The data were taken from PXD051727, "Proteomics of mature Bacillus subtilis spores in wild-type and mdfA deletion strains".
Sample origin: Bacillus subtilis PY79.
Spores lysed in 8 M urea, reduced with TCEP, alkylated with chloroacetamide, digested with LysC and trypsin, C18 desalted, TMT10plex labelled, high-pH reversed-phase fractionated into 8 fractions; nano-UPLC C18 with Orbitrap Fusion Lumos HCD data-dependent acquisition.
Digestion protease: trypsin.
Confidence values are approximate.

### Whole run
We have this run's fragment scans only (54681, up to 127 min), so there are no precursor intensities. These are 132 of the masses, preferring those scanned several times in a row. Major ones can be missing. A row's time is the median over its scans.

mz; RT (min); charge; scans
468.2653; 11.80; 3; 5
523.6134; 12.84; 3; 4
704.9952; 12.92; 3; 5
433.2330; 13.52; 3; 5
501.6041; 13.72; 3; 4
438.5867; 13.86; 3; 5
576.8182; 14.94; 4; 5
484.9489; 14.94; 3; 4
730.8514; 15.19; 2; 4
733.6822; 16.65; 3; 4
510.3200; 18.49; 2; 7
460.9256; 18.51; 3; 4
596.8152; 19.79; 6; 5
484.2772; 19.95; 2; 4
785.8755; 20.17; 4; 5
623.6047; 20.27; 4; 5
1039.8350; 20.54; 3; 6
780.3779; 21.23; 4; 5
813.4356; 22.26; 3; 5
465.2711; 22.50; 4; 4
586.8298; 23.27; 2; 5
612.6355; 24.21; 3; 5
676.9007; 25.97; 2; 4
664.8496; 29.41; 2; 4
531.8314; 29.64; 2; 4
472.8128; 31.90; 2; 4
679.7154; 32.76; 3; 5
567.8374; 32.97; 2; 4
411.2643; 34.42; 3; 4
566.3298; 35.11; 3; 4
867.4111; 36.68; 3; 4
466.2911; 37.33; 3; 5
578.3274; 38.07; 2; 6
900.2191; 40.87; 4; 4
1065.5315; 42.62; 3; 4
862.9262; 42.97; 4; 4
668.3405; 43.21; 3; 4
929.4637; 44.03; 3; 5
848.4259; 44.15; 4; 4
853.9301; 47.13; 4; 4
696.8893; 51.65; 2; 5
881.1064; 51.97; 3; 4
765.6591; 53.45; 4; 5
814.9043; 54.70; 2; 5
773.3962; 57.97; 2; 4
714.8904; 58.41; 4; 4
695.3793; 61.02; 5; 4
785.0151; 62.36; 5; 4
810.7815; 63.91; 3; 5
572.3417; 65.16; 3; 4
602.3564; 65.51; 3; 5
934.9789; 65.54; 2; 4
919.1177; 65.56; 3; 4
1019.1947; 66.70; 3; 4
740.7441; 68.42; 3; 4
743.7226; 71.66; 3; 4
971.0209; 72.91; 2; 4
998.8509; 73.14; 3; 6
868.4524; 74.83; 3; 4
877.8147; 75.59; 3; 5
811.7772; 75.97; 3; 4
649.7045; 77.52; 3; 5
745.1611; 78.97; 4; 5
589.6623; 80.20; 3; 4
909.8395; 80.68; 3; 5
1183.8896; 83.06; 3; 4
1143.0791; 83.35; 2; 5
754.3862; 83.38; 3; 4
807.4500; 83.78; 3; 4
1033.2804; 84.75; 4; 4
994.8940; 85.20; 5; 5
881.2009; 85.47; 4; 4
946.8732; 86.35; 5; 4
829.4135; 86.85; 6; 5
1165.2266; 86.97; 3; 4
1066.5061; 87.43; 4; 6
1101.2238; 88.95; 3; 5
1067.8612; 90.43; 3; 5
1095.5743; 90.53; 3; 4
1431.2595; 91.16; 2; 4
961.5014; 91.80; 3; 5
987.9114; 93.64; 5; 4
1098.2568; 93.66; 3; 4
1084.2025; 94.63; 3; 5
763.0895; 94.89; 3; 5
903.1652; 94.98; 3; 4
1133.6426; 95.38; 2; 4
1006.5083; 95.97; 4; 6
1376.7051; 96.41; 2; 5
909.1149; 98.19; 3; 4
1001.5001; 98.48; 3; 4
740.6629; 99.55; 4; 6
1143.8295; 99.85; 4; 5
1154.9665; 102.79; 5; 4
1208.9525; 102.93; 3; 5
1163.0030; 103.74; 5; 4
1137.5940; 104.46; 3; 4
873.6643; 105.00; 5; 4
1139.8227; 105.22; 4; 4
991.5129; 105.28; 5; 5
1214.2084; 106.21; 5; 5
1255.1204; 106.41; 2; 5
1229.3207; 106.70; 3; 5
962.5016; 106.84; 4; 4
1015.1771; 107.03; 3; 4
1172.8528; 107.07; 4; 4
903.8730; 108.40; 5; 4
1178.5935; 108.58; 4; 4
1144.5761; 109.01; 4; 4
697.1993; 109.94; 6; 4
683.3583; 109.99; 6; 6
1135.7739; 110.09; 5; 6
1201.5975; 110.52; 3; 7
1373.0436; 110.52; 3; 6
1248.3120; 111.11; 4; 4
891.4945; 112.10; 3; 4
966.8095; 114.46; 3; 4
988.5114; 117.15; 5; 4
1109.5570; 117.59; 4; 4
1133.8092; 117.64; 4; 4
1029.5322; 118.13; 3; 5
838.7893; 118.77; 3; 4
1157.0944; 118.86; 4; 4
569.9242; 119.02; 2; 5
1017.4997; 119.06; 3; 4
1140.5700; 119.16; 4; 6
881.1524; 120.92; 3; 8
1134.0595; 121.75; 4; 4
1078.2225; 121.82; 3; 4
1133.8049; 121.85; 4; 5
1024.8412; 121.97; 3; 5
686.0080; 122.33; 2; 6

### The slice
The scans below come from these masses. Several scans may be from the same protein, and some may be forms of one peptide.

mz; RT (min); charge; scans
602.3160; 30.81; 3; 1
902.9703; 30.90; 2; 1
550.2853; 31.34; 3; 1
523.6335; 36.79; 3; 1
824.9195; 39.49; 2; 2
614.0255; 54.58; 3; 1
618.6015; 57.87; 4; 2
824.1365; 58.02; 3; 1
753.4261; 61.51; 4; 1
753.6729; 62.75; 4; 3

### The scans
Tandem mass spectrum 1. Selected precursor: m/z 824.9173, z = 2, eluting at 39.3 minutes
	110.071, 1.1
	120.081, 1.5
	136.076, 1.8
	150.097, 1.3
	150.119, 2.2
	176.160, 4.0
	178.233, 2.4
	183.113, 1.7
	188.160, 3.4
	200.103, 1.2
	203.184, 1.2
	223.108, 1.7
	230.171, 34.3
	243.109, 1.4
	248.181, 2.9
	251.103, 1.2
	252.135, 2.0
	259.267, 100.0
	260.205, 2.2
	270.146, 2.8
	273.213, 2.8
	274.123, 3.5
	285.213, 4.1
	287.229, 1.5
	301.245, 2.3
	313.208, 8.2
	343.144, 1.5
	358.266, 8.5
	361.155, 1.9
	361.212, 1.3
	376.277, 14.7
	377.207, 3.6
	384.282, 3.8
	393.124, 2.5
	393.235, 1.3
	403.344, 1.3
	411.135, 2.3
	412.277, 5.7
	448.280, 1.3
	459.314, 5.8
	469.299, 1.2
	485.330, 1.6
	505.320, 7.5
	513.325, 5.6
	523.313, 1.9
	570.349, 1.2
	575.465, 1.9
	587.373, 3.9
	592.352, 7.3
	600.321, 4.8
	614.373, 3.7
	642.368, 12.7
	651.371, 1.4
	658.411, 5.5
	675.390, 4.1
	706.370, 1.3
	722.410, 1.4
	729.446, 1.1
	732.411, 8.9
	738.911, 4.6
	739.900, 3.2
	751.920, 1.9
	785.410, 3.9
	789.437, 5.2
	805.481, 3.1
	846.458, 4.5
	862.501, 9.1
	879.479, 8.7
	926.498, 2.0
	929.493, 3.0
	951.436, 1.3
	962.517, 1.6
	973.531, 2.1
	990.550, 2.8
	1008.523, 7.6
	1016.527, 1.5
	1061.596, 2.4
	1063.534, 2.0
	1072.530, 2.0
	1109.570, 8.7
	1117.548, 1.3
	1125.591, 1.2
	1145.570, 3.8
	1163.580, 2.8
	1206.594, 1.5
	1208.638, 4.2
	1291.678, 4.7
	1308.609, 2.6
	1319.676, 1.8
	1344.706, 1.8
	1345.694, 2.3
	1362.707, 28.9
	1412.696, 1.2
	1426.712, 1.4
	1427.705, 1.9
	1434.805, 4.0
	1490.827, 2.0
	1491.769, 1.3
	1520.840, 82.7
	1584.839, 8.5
Peak labels: y1 = 376.277, y2 = 505.320, y3 = 592.352, y7 = 1072.530, b1 = 377.207, b4 = 706.370, y1-H2O = 358.266, y4-CH4SO = 675.390, y5-CH4SO = 732.411, y6-CH4SO = 879.479, y7-CH4SO = 1008.523, y8-CH4SO = 1109.570, y9-CH4SO = 1208.638, b2-CH4SO = 412.277, b3-CH4SO = 513.325, b4-CH4SO = 642.368, b5-CH4SO = 789.437, b6-CH4SO = 846.458, a2 = 448.280, F immonium = 120.081, whole tag = 230.171
Interpretation: (tmt)-M(ox)VTEFGM(ox)SEK(tmt) (90%)
Source protein: ATP-dependent zinc metalloprotease FtsH (ftsH, P37476)

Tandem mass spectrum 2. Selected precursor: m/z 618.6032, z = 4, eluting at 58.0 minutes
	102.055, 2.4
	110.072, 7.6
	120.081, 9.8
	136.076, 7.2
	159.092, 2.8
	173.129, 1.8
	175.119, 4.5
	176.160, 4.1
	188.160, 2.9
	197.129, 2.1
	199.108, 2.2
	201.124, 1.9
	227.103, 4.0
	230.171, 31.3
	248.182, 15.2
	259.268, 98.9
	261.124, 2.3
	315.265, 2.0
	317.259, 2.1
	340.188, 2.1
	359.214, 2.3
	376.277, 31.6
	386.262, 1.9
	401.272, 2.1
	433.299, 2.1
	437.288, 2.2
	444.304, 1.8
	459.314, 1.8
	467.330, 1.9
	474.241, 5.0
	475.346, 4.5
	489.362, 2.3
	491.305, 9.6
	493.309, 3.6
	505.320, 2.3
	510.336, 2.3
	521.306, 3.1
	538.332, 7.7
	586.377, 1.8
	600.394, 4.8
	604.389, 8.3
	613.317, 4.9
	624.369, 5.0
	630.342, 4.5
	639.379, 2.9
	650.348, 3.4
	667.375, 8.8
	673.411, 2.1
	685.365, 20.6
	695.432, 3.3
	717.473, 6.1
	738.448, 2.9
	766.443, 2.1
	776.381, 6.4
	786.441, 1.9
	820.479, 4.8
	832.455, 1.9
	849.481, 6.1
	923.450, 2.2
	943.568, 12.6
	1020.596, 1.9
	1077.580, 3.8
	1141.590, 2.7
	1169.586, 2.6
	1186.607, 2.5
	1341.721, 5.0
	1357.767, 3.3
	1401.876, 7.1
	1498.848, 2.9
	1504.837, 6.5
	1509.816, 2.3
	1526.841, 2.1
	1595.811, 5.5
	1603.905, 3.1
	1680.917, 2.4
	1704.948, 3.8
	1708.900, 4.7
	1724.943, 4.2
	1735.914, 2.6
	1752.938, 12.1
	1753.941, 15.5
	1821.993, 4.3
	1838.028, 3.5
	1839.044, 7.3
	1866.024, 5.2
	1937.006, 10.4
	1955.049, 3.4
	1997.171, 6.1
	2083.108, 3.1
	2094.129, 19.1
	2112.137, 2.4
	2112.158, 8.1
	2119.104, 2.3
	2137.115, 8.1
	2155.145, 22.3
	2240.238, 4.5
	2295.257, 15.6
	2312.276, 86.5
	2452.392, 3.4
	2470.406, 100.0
Peak labels: y1 = 376.277, y2 = 491.305, y3 = 604.389, y4 = 717.473, y6 = 943.568, y8 = 1401.876, b1 = 359.214, b2 = 474.241, b3 = 630.342, b7 = 1169.586, b8 = 1526.841, b10 = 1752.938, b11 = 1866.024, b13 = 2094.129, y3-H2O = 586.377, b3-NH3 = 613.317, b4-NH3 = 776.381, b5-NH3 = 923.450, b8-NH3 = 1509.816, b10-NH3 = 1735.914, a7 = 1141.590, a8 = 1498.848, a10 = 1724.943, a11 = 1838.028, PEL internal = 340.188, E immonium = 102.055, F immonium = 120.081, Y immonium = 136.076, whole tag = 230.171, b10 iso1 = 1753.941, a11 iso1 = 1839.044
Interpretation: (tmt)-EDRYFQTK(tmt)PELLDK(tmt) with an M+2 precursor (99%)
Source protein: ATP-dependent zinc metalloprotease FtsH (ftsH, P37476)

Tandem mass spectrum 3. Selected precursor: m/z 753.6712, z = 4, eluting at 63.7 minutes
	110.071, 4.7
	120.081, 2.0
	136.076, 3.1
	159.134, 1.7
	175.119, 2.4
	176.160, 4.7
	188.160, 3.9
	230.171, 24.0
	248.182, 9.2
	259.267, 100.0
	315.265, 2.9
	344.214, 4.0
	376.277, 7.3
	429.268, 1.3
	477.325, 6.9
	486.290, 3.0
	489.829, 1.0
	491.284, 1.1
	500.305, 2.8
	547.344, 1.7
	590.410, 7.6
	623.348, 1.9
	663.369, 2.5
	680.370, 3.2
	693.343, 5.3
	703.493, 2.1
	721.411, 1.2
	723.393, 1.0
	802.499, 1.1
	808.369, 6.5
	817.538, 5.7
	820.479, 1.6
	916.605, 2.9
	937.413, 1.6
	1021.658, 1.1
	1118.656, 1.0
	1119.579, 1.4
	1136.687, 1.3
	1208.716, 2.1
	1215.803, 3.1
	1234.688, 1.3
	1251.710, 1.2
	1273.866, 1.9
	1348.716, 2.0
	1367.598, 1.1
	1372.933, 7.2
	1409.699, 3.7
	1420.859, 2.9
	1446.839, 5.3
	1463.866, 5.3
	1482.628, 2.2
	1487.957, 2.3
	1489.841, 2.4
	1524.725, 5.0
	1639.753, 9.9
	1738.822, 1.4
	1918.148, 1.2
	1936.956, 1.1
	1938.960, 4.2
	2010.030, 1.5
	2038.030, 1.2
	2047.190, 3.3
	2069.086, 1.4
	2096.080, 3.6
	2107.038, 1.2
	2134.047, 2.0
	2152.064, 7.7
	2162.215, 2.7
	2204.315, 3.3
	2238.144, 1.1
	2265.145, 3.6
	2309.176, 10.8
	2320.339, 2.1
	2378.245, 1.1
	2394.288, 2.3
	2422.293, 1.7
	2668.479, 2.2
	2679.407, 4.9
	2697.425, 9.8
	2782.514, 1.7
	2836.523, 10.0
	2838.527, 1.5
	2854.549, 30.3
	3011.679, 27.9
Peak labels: y1 = 376.277, y2 = 477.325, y3 = 590.410, y4 = 703.493, y5 = 817.538, y6 = 916.605, y7 = 1273.866, y8 = 1372.933, y9 = 1487.957, y13 = 2204.315, y17 = 2668.479, b1 = 344.214, b2 = 491.284, b4 = 693.343, b5 = 808.369, b6 = 937.413, b8 = 1409.699, b9 = 1524.725, b10 = 1639.753, b11 = 1738.822, b12 = 2096.080, b14 = 2309.176, b15 = 2422.293, a15 = 2394.288, precursor = 3011.679, F immonium = 120.081, whole tag = 230.171
Interpretation: (tmt)-NFSDDEK(tmt)N(deam)DDVK(tmt)VNILTK(tmt) (98%)
Source protein: ATP-dependent zinc metalloprotease FtsH (ftsH, P37476)

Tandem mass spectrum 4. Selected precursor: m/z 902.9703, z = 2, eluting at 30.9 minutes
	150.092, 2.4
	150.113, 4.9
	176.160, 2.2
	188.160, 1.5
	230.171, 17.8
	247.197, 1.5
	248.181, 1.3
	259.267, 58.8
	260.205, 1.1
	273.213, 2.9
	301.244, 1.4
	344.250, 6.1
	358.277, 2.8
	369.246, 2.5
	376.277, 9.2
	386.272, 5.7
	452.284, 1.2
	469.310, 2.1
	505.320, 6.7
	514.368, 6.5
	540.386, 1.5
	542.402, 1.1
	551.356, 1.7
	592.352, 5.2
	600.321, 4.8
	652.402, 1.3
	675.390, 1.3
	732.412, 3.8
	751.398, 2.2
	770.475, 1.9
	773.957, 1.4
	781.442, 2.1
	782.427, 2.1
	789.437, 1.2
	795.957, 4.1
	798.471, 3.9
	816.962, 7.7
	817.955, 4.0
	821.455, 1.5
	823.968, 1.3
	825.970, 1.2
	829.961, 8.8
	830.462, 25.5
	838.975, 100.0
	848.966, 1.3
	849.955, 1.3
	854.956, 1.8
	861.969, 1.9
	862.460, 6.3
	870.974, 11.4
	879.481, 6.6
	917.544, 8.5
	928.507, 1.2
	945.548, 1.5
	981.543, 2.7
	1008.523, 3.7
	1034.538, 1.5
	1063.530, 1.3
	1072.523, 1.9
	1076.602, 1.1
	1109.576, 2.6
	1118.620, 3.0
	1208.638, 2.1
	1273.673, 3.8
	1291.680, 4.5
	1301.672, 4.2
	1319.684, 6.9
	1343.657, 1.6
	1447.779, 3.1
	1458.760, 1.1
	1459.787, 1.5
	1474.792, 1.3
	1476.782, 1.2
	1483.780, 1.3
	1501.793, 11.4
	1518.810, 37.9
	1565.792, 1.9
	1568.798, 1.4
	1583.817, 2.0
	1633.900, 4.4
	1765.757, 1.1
Against scan 1, the neutral mass is about 156.11 Da heavier. Recurring here: that scan's y1, y2, y3 and y7. Moved by the same mass: that scan's b4 to 862.460 (b5 here).
Peak labels: y1 = 376.277, y2 = 505.320, y3 = 592.352, y7 = 1072.523, b1 = 386.272, b5 = 862.460, y4-CH4SO = 675.390, y5-CH4SO = 732.412, y6-CH4SO = 879.481, y7-CH4SO = 1008.523, y8-CH4SO = 1109.576, y9-CH4SO = 1208.638, b2-CH4SO = 469.310, b5-CH4SO = 798.471, a1 = 358.277, precursor-CH4SO²⁺ = 870.974, whole tag = 230.171
Interpretation: (tmt)-RM(ox)VTEFGM(ox)SEK(tmt) (90%)
Source protein: ATP-dependent zinc metalloprotease FtsH (ftsH, P37476)

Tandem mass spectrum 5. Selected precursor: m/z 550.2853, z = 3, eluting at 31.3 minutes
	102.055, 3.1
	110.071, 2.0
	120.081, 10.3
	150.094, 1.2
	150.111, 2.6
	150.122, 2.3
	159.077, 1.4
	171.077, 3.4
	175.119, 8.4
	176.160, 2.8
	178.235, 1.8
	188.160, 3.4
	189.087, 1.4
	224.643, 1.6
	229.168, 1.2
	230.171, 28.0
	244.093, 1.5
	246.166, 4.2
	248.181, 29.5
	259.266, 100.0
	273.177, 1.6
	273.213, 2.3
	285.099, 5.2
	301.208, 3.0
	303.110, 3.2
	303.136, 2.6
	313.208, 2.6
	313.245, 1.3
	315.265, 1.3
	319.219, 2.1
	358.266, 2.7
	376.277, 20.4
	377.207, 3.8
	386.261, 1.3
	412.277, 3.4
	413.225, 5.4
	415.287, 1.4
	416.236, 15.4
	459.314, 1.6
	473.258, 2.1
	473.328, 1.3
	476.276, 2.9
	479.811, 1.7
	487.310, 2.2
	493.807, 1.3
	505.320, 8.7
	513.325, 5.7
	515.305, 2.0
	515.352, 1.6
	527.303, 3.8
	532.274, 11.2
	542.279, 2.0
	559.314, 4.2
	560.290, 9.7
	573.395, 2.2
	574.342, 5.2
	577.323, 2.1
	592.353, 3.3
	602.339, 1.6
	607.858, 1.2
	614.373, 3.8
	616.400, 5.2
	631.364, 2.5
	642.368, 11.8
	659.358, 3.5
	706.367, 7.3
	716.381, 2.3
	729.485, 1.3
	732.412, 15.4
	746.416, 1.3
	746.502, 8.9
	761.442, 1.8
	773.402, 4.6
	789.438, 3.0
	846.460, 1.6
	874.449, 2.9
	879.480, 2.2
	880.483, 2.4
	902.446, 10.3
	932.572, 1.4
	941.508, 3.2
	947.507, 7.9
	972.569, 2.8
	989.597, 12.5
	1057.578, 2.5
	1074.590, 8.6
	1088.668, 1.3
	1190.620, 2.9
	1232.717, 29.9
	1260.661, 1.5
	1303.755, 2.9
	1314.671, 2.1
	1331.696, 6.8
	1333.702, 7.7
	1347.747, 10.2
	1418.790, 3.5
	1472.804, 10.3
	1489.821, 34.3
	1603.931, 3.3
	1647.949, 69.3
The same neutral mass as scan 1, in a different charge state, but 8 min earlier. Shared peaks include scan 1's b1, b4, y1, y2 and y3.
Peak labels: y1 = 376.277, y2 = 505.320, y3 = 592.353, b1 = 377.207, b2 = 476.276, b3 = 577.323, b4 = 706.367, y1-H2O = 358.266, y2-H2O = 487.310, y3-H2O = 574.342, y5-CH4SO = 732.412, y6-CH4SO = 879.480, b2-CH4SO = 412.277, b3-CH4SO = 513.325, b3-H2O = 559.314, b4-CH4SO = 642.368, b5-CH4SO = 789.438, b6-CH4SO = 846.460, E immonium = 102.055, F immonium = 120.081, whole tag = 230.171, y6-CH4SO iso1 = 880.483
Interpretation: (tmt)-M(ox)VTEFGM(ox)SEK(tmt) (90%)
Source protein: ATP-dependent zinc metalloprotease FtsH (ftsH, P37476)

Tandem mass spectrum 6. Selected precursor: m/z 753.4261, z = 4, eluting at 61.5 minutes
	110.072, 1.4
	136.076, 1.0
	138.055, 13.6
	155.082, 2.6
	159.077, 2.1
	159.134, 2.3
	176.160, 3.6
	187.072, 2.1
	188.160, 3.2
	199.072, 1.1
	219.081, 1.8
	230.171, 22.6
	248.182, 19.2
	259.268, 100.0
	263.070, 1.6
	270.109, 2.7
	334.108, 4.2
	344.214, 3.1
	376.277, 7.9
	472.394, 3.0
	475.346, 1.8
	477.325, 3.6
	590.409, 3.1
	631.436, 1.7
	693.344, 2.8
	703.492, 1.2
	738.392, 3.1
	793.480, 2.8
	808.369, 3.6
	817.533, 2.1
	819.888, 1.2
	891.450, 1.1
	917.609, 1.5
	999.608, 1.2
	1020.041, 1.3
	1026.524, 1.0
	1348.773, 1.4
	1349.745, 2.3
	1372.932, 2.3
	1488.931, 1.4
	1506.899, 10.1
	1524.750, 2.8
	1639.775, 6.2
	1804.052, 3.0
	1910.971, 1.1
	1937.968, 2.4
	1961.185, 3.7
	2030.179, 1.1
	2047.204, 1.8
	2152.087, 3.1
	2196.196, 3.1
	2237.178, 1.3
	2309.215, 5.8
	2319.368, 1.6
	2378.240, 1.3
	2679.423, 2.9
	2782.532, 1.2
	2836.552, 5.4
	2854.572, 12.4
Relative to scan 3, this peptide measures about 0.98 Da lighter. Shared peaks include scan 3's b4, b5, y1, y2, y3, y4, y5 and y8.
Peak labels: y1 = 376.277, y2 = 477.325, y3 = 590.409, y4 = 703.492, y5 = 817.533, y8 = 1372.932, b1 = 344.214, b4 = 693.344, b5 = 808.369, b10²⁺ = 819.888, y10-NH3²⁺ = 793.480, whole tag = 230.171
Interpretation: (tmt)-NFSDDEK(tmt)NDDVK(tmt)VNILTK(tmt) (90%)
Source protein: ATP-dependent zinc metalloprotease FtsH (ftsH, P37476)

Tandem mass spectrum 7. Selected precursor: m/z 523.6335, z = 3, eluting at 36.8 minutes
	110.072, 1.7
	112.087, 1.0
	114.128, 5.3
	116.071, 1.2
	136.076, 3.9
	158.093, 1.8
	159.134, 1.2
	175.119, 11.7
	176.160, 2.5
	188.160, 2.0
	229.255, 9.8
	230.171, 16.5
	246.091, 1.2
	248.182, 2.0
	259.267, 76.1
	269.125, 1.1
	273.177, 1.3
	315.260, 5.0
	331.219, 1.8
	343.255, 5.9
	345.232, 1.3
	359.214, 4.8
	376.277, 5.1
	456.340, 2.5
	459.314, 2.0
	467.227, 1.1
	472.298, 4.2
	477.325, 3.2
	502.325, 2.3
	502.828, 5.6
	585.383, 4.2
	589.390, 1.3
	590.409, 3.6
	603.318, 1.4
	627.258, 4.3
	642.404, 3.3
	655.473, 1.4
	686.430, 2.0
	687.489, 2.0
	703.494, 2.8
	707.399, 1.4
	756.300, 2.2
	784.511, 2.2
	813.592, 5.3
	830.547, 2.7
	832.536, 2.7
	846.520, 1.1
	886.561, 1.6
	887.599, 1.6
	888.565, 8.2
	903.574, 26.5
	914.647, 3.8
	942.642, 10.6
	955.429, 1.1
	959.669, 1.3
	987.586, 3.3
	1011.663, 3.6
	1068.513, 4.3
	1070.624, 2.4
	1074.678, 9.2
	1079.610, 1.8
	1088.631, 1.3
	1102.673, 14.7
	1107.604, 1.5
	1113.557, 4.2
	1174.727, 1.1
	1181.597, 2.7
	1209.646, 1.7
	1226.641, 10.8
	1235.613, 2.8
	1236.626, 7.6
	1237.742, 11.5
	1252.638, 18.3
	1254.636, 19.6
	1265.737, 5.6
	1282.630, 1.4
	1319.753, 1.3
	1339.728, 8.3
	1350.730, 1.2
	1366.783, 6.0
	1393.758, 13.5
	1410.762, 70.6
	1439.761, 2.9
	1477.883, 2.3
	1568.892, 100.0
Peak labels: y1 = 175.119, y3 = 467.227, y4 = 627.258, y5 = 756.300, y6 = 1113.557, y7 = 1226.641, b1 = 343.255, b2 = 456.340, b3 = 813.592, b4 = 942.642, b5 = 1102.673, b6 = 1265.737, y1-NH3 = 158.093, a1 = 315.260, a4 = 914.647, a5 = 1074.678, a6 = 1237.742, precursor = 1568.892, R-NH3 immonium = 112.087, Y immonium = 136.076, whole tag = 230.171
Interpretation: (tmt)-IIK(tmt)EC(cam)YER (90%)
Source protein: ATP-dependent zinc metalloprotease FtsH (ftsH, P37476)

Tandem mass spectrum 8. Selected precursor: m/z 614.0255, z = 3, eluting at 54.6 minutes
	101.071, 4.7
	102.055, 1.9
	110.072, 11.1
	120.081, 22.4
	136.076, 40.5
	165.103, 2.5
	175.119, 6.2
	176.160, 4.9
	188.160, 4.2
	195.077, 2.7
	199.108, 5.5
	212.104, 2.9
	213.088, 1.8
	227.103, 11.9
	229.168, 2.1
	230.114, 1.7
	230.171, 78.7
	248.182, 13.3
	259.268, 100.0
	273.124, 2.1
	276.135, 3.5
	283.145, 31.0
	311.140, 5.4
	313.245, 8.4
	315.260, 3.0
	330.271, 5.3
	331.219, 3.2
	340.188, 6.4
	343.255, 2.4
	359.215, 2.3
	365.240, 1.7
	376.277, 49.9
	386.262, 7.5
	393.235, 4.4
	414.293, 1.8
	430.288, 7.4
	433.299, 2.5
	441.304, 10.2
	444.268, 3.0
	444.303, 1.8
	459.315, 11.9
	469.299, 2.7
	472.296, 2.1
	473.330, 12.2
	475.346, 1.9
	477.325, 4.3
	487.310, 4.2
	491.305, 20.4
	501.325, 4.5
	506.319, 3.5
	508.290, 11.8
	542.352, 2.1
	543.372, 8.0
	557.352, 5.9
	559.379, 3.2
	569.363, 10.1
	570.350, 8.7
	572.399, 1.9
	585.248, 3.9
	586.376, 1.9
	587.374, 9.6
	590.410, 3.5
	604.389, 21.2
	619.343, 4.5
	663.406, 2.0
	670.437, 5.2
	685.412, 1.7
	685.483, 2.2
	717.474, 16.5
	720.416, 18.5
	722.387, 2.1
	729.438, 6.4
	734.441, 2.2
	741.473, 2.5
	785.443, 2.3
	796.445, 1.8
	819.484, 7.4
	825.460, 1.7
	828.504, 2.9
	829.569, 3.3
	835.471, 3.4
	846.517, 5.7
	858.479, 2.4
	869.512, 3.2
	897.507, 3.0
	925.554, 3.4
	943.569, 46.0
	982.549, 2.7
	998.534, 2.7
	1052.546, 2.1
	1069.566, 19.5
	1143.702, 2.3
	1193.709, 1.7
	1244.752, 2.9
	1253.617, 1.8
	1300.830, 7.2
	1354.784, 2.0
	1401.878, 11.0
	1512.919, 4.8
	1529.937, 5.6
Peak labels: y1 = 376.277, y2 = 491.305, y3 = 604.389, y4 = 717.474, y5 = 846.517, y6 = 943.569, y7 = 1300.830, y8 = 1401.878, y9 = 1529.937, b2 = 311.140, b5 = 897.507, y3-H2O = 586.376, y5-H2O = 828.504, y6-H2O = 925.554, y9-NH3 = 1512.919, a2 = 283.145, a5 = 869.512, PEL internal = 340.188, QTK(tmt)-H2O internal = 569.363, QTK(tmt) internal = 587.374, TK(tmt)PE internal = 685.412, FQTK(tmt) internal = 734.441, Q immonium = 101.071, E immonium = 102.055, F immonium = 120.081, Y immonium = 136.076, whole tag = 230.171
Interpretation: YFQTK(tmt)PELLDK(tmt) (99%)
Source protein: ATP-dependent zinc metalloprotease FtsH (ftsH, P37476)

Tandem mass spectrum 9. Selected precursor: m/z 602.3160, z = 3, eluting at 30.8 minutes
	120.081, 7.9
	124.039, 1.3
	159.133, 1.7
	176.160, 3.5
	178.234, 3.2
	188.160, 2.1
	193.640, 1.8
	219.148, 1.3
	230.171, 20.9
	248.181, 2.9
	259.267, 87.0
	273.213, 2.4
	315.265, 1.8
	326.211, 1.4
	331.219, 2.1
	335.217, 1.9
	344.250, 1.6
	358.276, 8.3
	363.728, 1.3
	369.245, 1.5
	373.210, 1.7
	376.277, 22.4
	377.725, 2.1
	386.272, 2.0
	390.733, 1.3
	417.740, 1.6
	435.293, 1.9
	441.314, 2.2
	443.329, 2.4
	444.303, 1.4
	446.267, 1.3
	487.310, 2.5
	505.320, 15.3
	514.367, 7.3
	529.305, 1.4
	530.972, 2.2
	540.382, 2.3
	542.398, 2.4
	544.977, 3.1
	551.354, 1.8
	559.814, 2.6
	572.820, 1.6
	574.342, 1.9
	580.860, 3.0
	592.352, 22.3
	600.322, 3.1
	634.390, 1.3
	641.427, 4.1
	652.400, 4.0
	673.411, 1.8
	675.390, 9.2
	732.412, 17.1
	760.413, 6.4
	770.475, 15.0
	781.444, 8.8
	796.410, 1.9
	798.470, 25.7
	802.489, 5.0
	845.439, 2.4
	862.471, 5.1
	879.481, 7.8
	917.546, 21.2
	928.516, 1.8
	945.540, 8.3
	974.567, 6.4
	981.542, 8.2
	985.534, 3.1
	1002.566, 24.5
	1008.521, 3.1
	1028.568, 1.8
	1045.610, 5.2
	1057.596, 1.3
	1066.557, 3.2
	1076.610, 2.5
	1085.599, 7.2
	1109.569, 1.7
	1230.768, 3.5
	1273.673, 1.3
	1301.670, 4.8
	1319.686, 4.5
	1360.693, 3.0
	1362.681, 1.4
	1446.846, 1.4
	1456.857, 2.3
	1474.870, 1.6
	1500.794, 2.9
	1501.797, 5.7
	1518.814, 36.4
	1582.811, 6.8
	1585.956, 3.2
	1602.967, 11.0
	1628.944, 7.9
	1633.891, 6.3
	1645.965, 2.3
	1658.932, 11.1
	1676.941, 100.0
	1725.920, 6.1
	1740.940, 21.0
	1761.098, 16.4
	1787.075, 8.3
The same neutral mass as scan 4, in a different charge state and at about the same time. Shared peaks include that scan's b1, b5, y1, y2 and y3.
Peak labels: y1 = 376.277, y2 = 505.320, y3 = 592.352, y5 = 796.410, b1 = 386.272, b1²⁺ = 193.640, b5 = 862.471, b7 = 1066.557, y2-H2O = 487.310, y3-H2O = 574.342, y4-CH4SO = 675.390, y5-CH4SO = 732.412, y6-CH4SO = 879.481, y7-CH4SO = 1008.521, y8-CH4SO = 1109.569, b5-CH4SO = 798.470, b5-NH3 = 845.439, b6-CH4SO = 945.540, b7-CH4SO = 1002.566, a1 = 358.276, F immonium = 120.081, whole tag = 230.171
Interpretation: (tmt)-RM(ox)VTEFGM(ox)SEK(tmt) (90%)
Source protein: ATP-dependent zinc metalloprotease FtsH (ftsH, P37476)

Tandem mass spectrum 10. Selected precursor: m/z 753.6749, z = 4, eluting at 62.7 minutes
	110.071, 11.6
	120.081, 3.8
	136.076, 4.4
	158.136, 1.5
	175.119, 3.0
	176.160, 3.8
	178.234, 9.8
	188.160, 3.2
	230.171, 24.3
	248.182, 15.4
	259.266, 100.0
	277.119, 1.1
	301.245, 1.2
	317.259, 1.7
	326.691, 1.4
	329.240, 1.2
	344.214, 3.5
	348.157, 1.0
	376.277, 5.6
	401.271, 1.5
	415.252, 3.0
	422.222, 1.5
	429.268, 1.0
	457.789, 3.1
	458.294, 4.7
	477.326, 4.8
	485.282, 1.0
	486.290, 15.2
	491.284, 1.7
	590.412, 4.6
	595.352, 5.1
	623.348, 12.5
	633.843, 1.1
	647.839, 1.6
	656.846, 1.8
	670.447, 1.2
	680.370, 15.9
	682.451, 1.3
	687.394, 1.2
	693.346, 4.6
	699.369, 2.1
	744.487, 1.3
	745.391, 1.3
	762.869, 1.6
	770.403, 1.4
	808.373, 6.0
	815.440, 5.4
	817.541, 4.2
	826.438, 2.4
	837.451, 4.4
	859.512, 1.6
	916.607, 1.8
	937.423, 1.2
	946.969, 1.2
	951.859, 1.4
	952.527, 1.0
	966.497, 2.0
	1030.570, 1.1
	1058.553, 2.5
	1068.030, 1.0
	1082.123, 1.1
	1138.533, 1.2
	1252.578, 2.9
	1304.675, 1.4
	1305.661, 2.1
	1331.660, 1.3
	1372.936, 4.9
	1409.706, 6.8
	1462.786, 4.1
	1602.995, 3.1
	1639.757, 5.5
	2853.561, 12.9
The same precursor as scan 3. Shared peaks include scan 3's b8, b10, y1, y2, y3, y5, y6 and y8.
Peak labels: y1 = 376.277, y2 = 477.326, y3 = 590.412, y5 = 817.541, y6 = 916.607, y8 = 1372.936, y9²⁺ = 744.487, y10 = 1602.995, y11²⁺ = 859.512, b1 = 344.214, b2 = 491.284, b4 = 693.346, b5 = 808.373, b6 = 937.423, b7²⁺ = 647.839, b8 = 1409.706, b9²⁺ = 762.869, b10 = 1639.757, b12³⁺ = 699.369, b14³⁺ = 770.403, F immonium = 120.081, whole tag = 230.171
Interpretation: (tmt)-NFSDDEK(tmt)N(deam)DDVK(tmt)VNILTK(tmt) (99%)
Source protein: ATP-dependent zinc metalloprotease FtsH (ftsH, P37476)

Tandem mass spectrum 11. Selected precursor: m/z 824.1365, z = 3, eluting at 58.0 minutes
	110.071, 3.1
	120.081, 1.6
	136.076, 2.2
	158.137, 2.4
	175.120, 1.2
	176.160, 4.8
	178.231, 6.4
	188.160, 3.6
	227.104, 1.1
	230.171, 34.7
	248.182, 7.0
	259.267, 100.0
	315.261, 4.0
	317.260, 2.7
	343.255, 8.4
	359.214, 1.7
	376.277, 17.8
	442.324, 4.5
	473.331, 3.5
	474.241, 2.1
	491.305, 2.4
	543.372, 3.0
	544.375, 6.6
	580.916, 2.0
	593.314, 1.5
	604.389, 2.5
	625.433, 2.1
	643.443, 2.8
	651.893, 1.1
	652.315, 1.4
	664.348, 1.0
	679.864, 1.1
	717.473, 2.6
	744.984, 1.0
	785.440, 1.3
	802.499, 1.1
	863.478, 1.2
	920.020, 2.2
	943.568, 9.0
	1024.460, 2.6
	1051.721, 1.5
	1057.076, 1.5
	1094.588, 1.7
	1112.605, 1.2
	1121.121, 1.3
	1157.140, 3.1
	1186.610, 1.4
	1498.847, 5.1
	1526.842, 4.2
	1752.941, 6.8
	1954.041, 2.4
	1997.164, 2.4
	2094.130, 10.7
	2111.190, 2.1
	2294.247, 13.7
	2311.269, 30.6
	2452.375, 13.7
Peak labels: y1 = 376.277, y2 = 491.305, y3 = 604.389, y4 = 717.473, y6 = 943.568, y13 = 2111.190, b1 = 359.214, b2 = 474.241, b8 = 1526.842, b10 = 1752.941, b13 = 2094.130, a8 = 1498.847, F immonium = 120.081, Y immonium = 136.076, whole tag = 230.171
Interpretation: (tmt)-EDRYFQTK(tmt)PELLDK(tmt) with an M+1 precursor (99%)
Source protein: ATP-dependent zinc metalloprotease FtsH (ftsH, P37476)

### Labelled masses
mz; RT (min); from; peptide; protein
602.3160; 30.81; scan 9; (tmt)-RM(ox)VTEFGM(ox)SEK(tmt); ftsH
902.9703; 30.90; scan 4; (tmt)-RM(ox)VTEFGM(ox)SEK(tmt); ftsH
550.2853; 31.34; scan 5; (tmt)-M(ox)VTEFGM(ox)SEK(tmt); ftsH
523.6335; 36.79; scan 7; (tmt)-IIK(tmt)EC(cam)YER; ftsH
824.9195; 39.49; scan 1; (tmt)-M(ox)VTEFGM(ox)SEK(tmt); ftsH
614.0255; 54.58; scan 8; YFQTK(tmt)PELLDK(tmt); ftsH
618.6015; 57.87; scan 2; (tmt)-EDRYFQTK(tmt)PELLDK(tmt) with an M+2 precursor; ftsH
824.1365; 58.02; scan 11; (tmt)-EDRYFQTK(tmt)PELLDK(tmt) with an M+1 precursor; ftsH
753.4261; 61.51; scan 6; (tmt)-NFSDDEK(tmt)NDDVK(tmt)VNILTK(tmt); ftsH
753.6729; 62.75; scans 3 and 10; (tmt)-NFSDDEK(tmt)N(deam)DDVK(tmt)VNILTK(tmt); ftsH

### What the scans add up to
- Scans 1, 2, 3, 4, 5, 6, 7, 8, 9, 10 and 11: 6 peptides of ATP-dependent zinc metalloprotease FtsH (ftsH, P37476). These scans cover residues 461-474, 509-519, 560-567 and 610-627 of its 637 residues.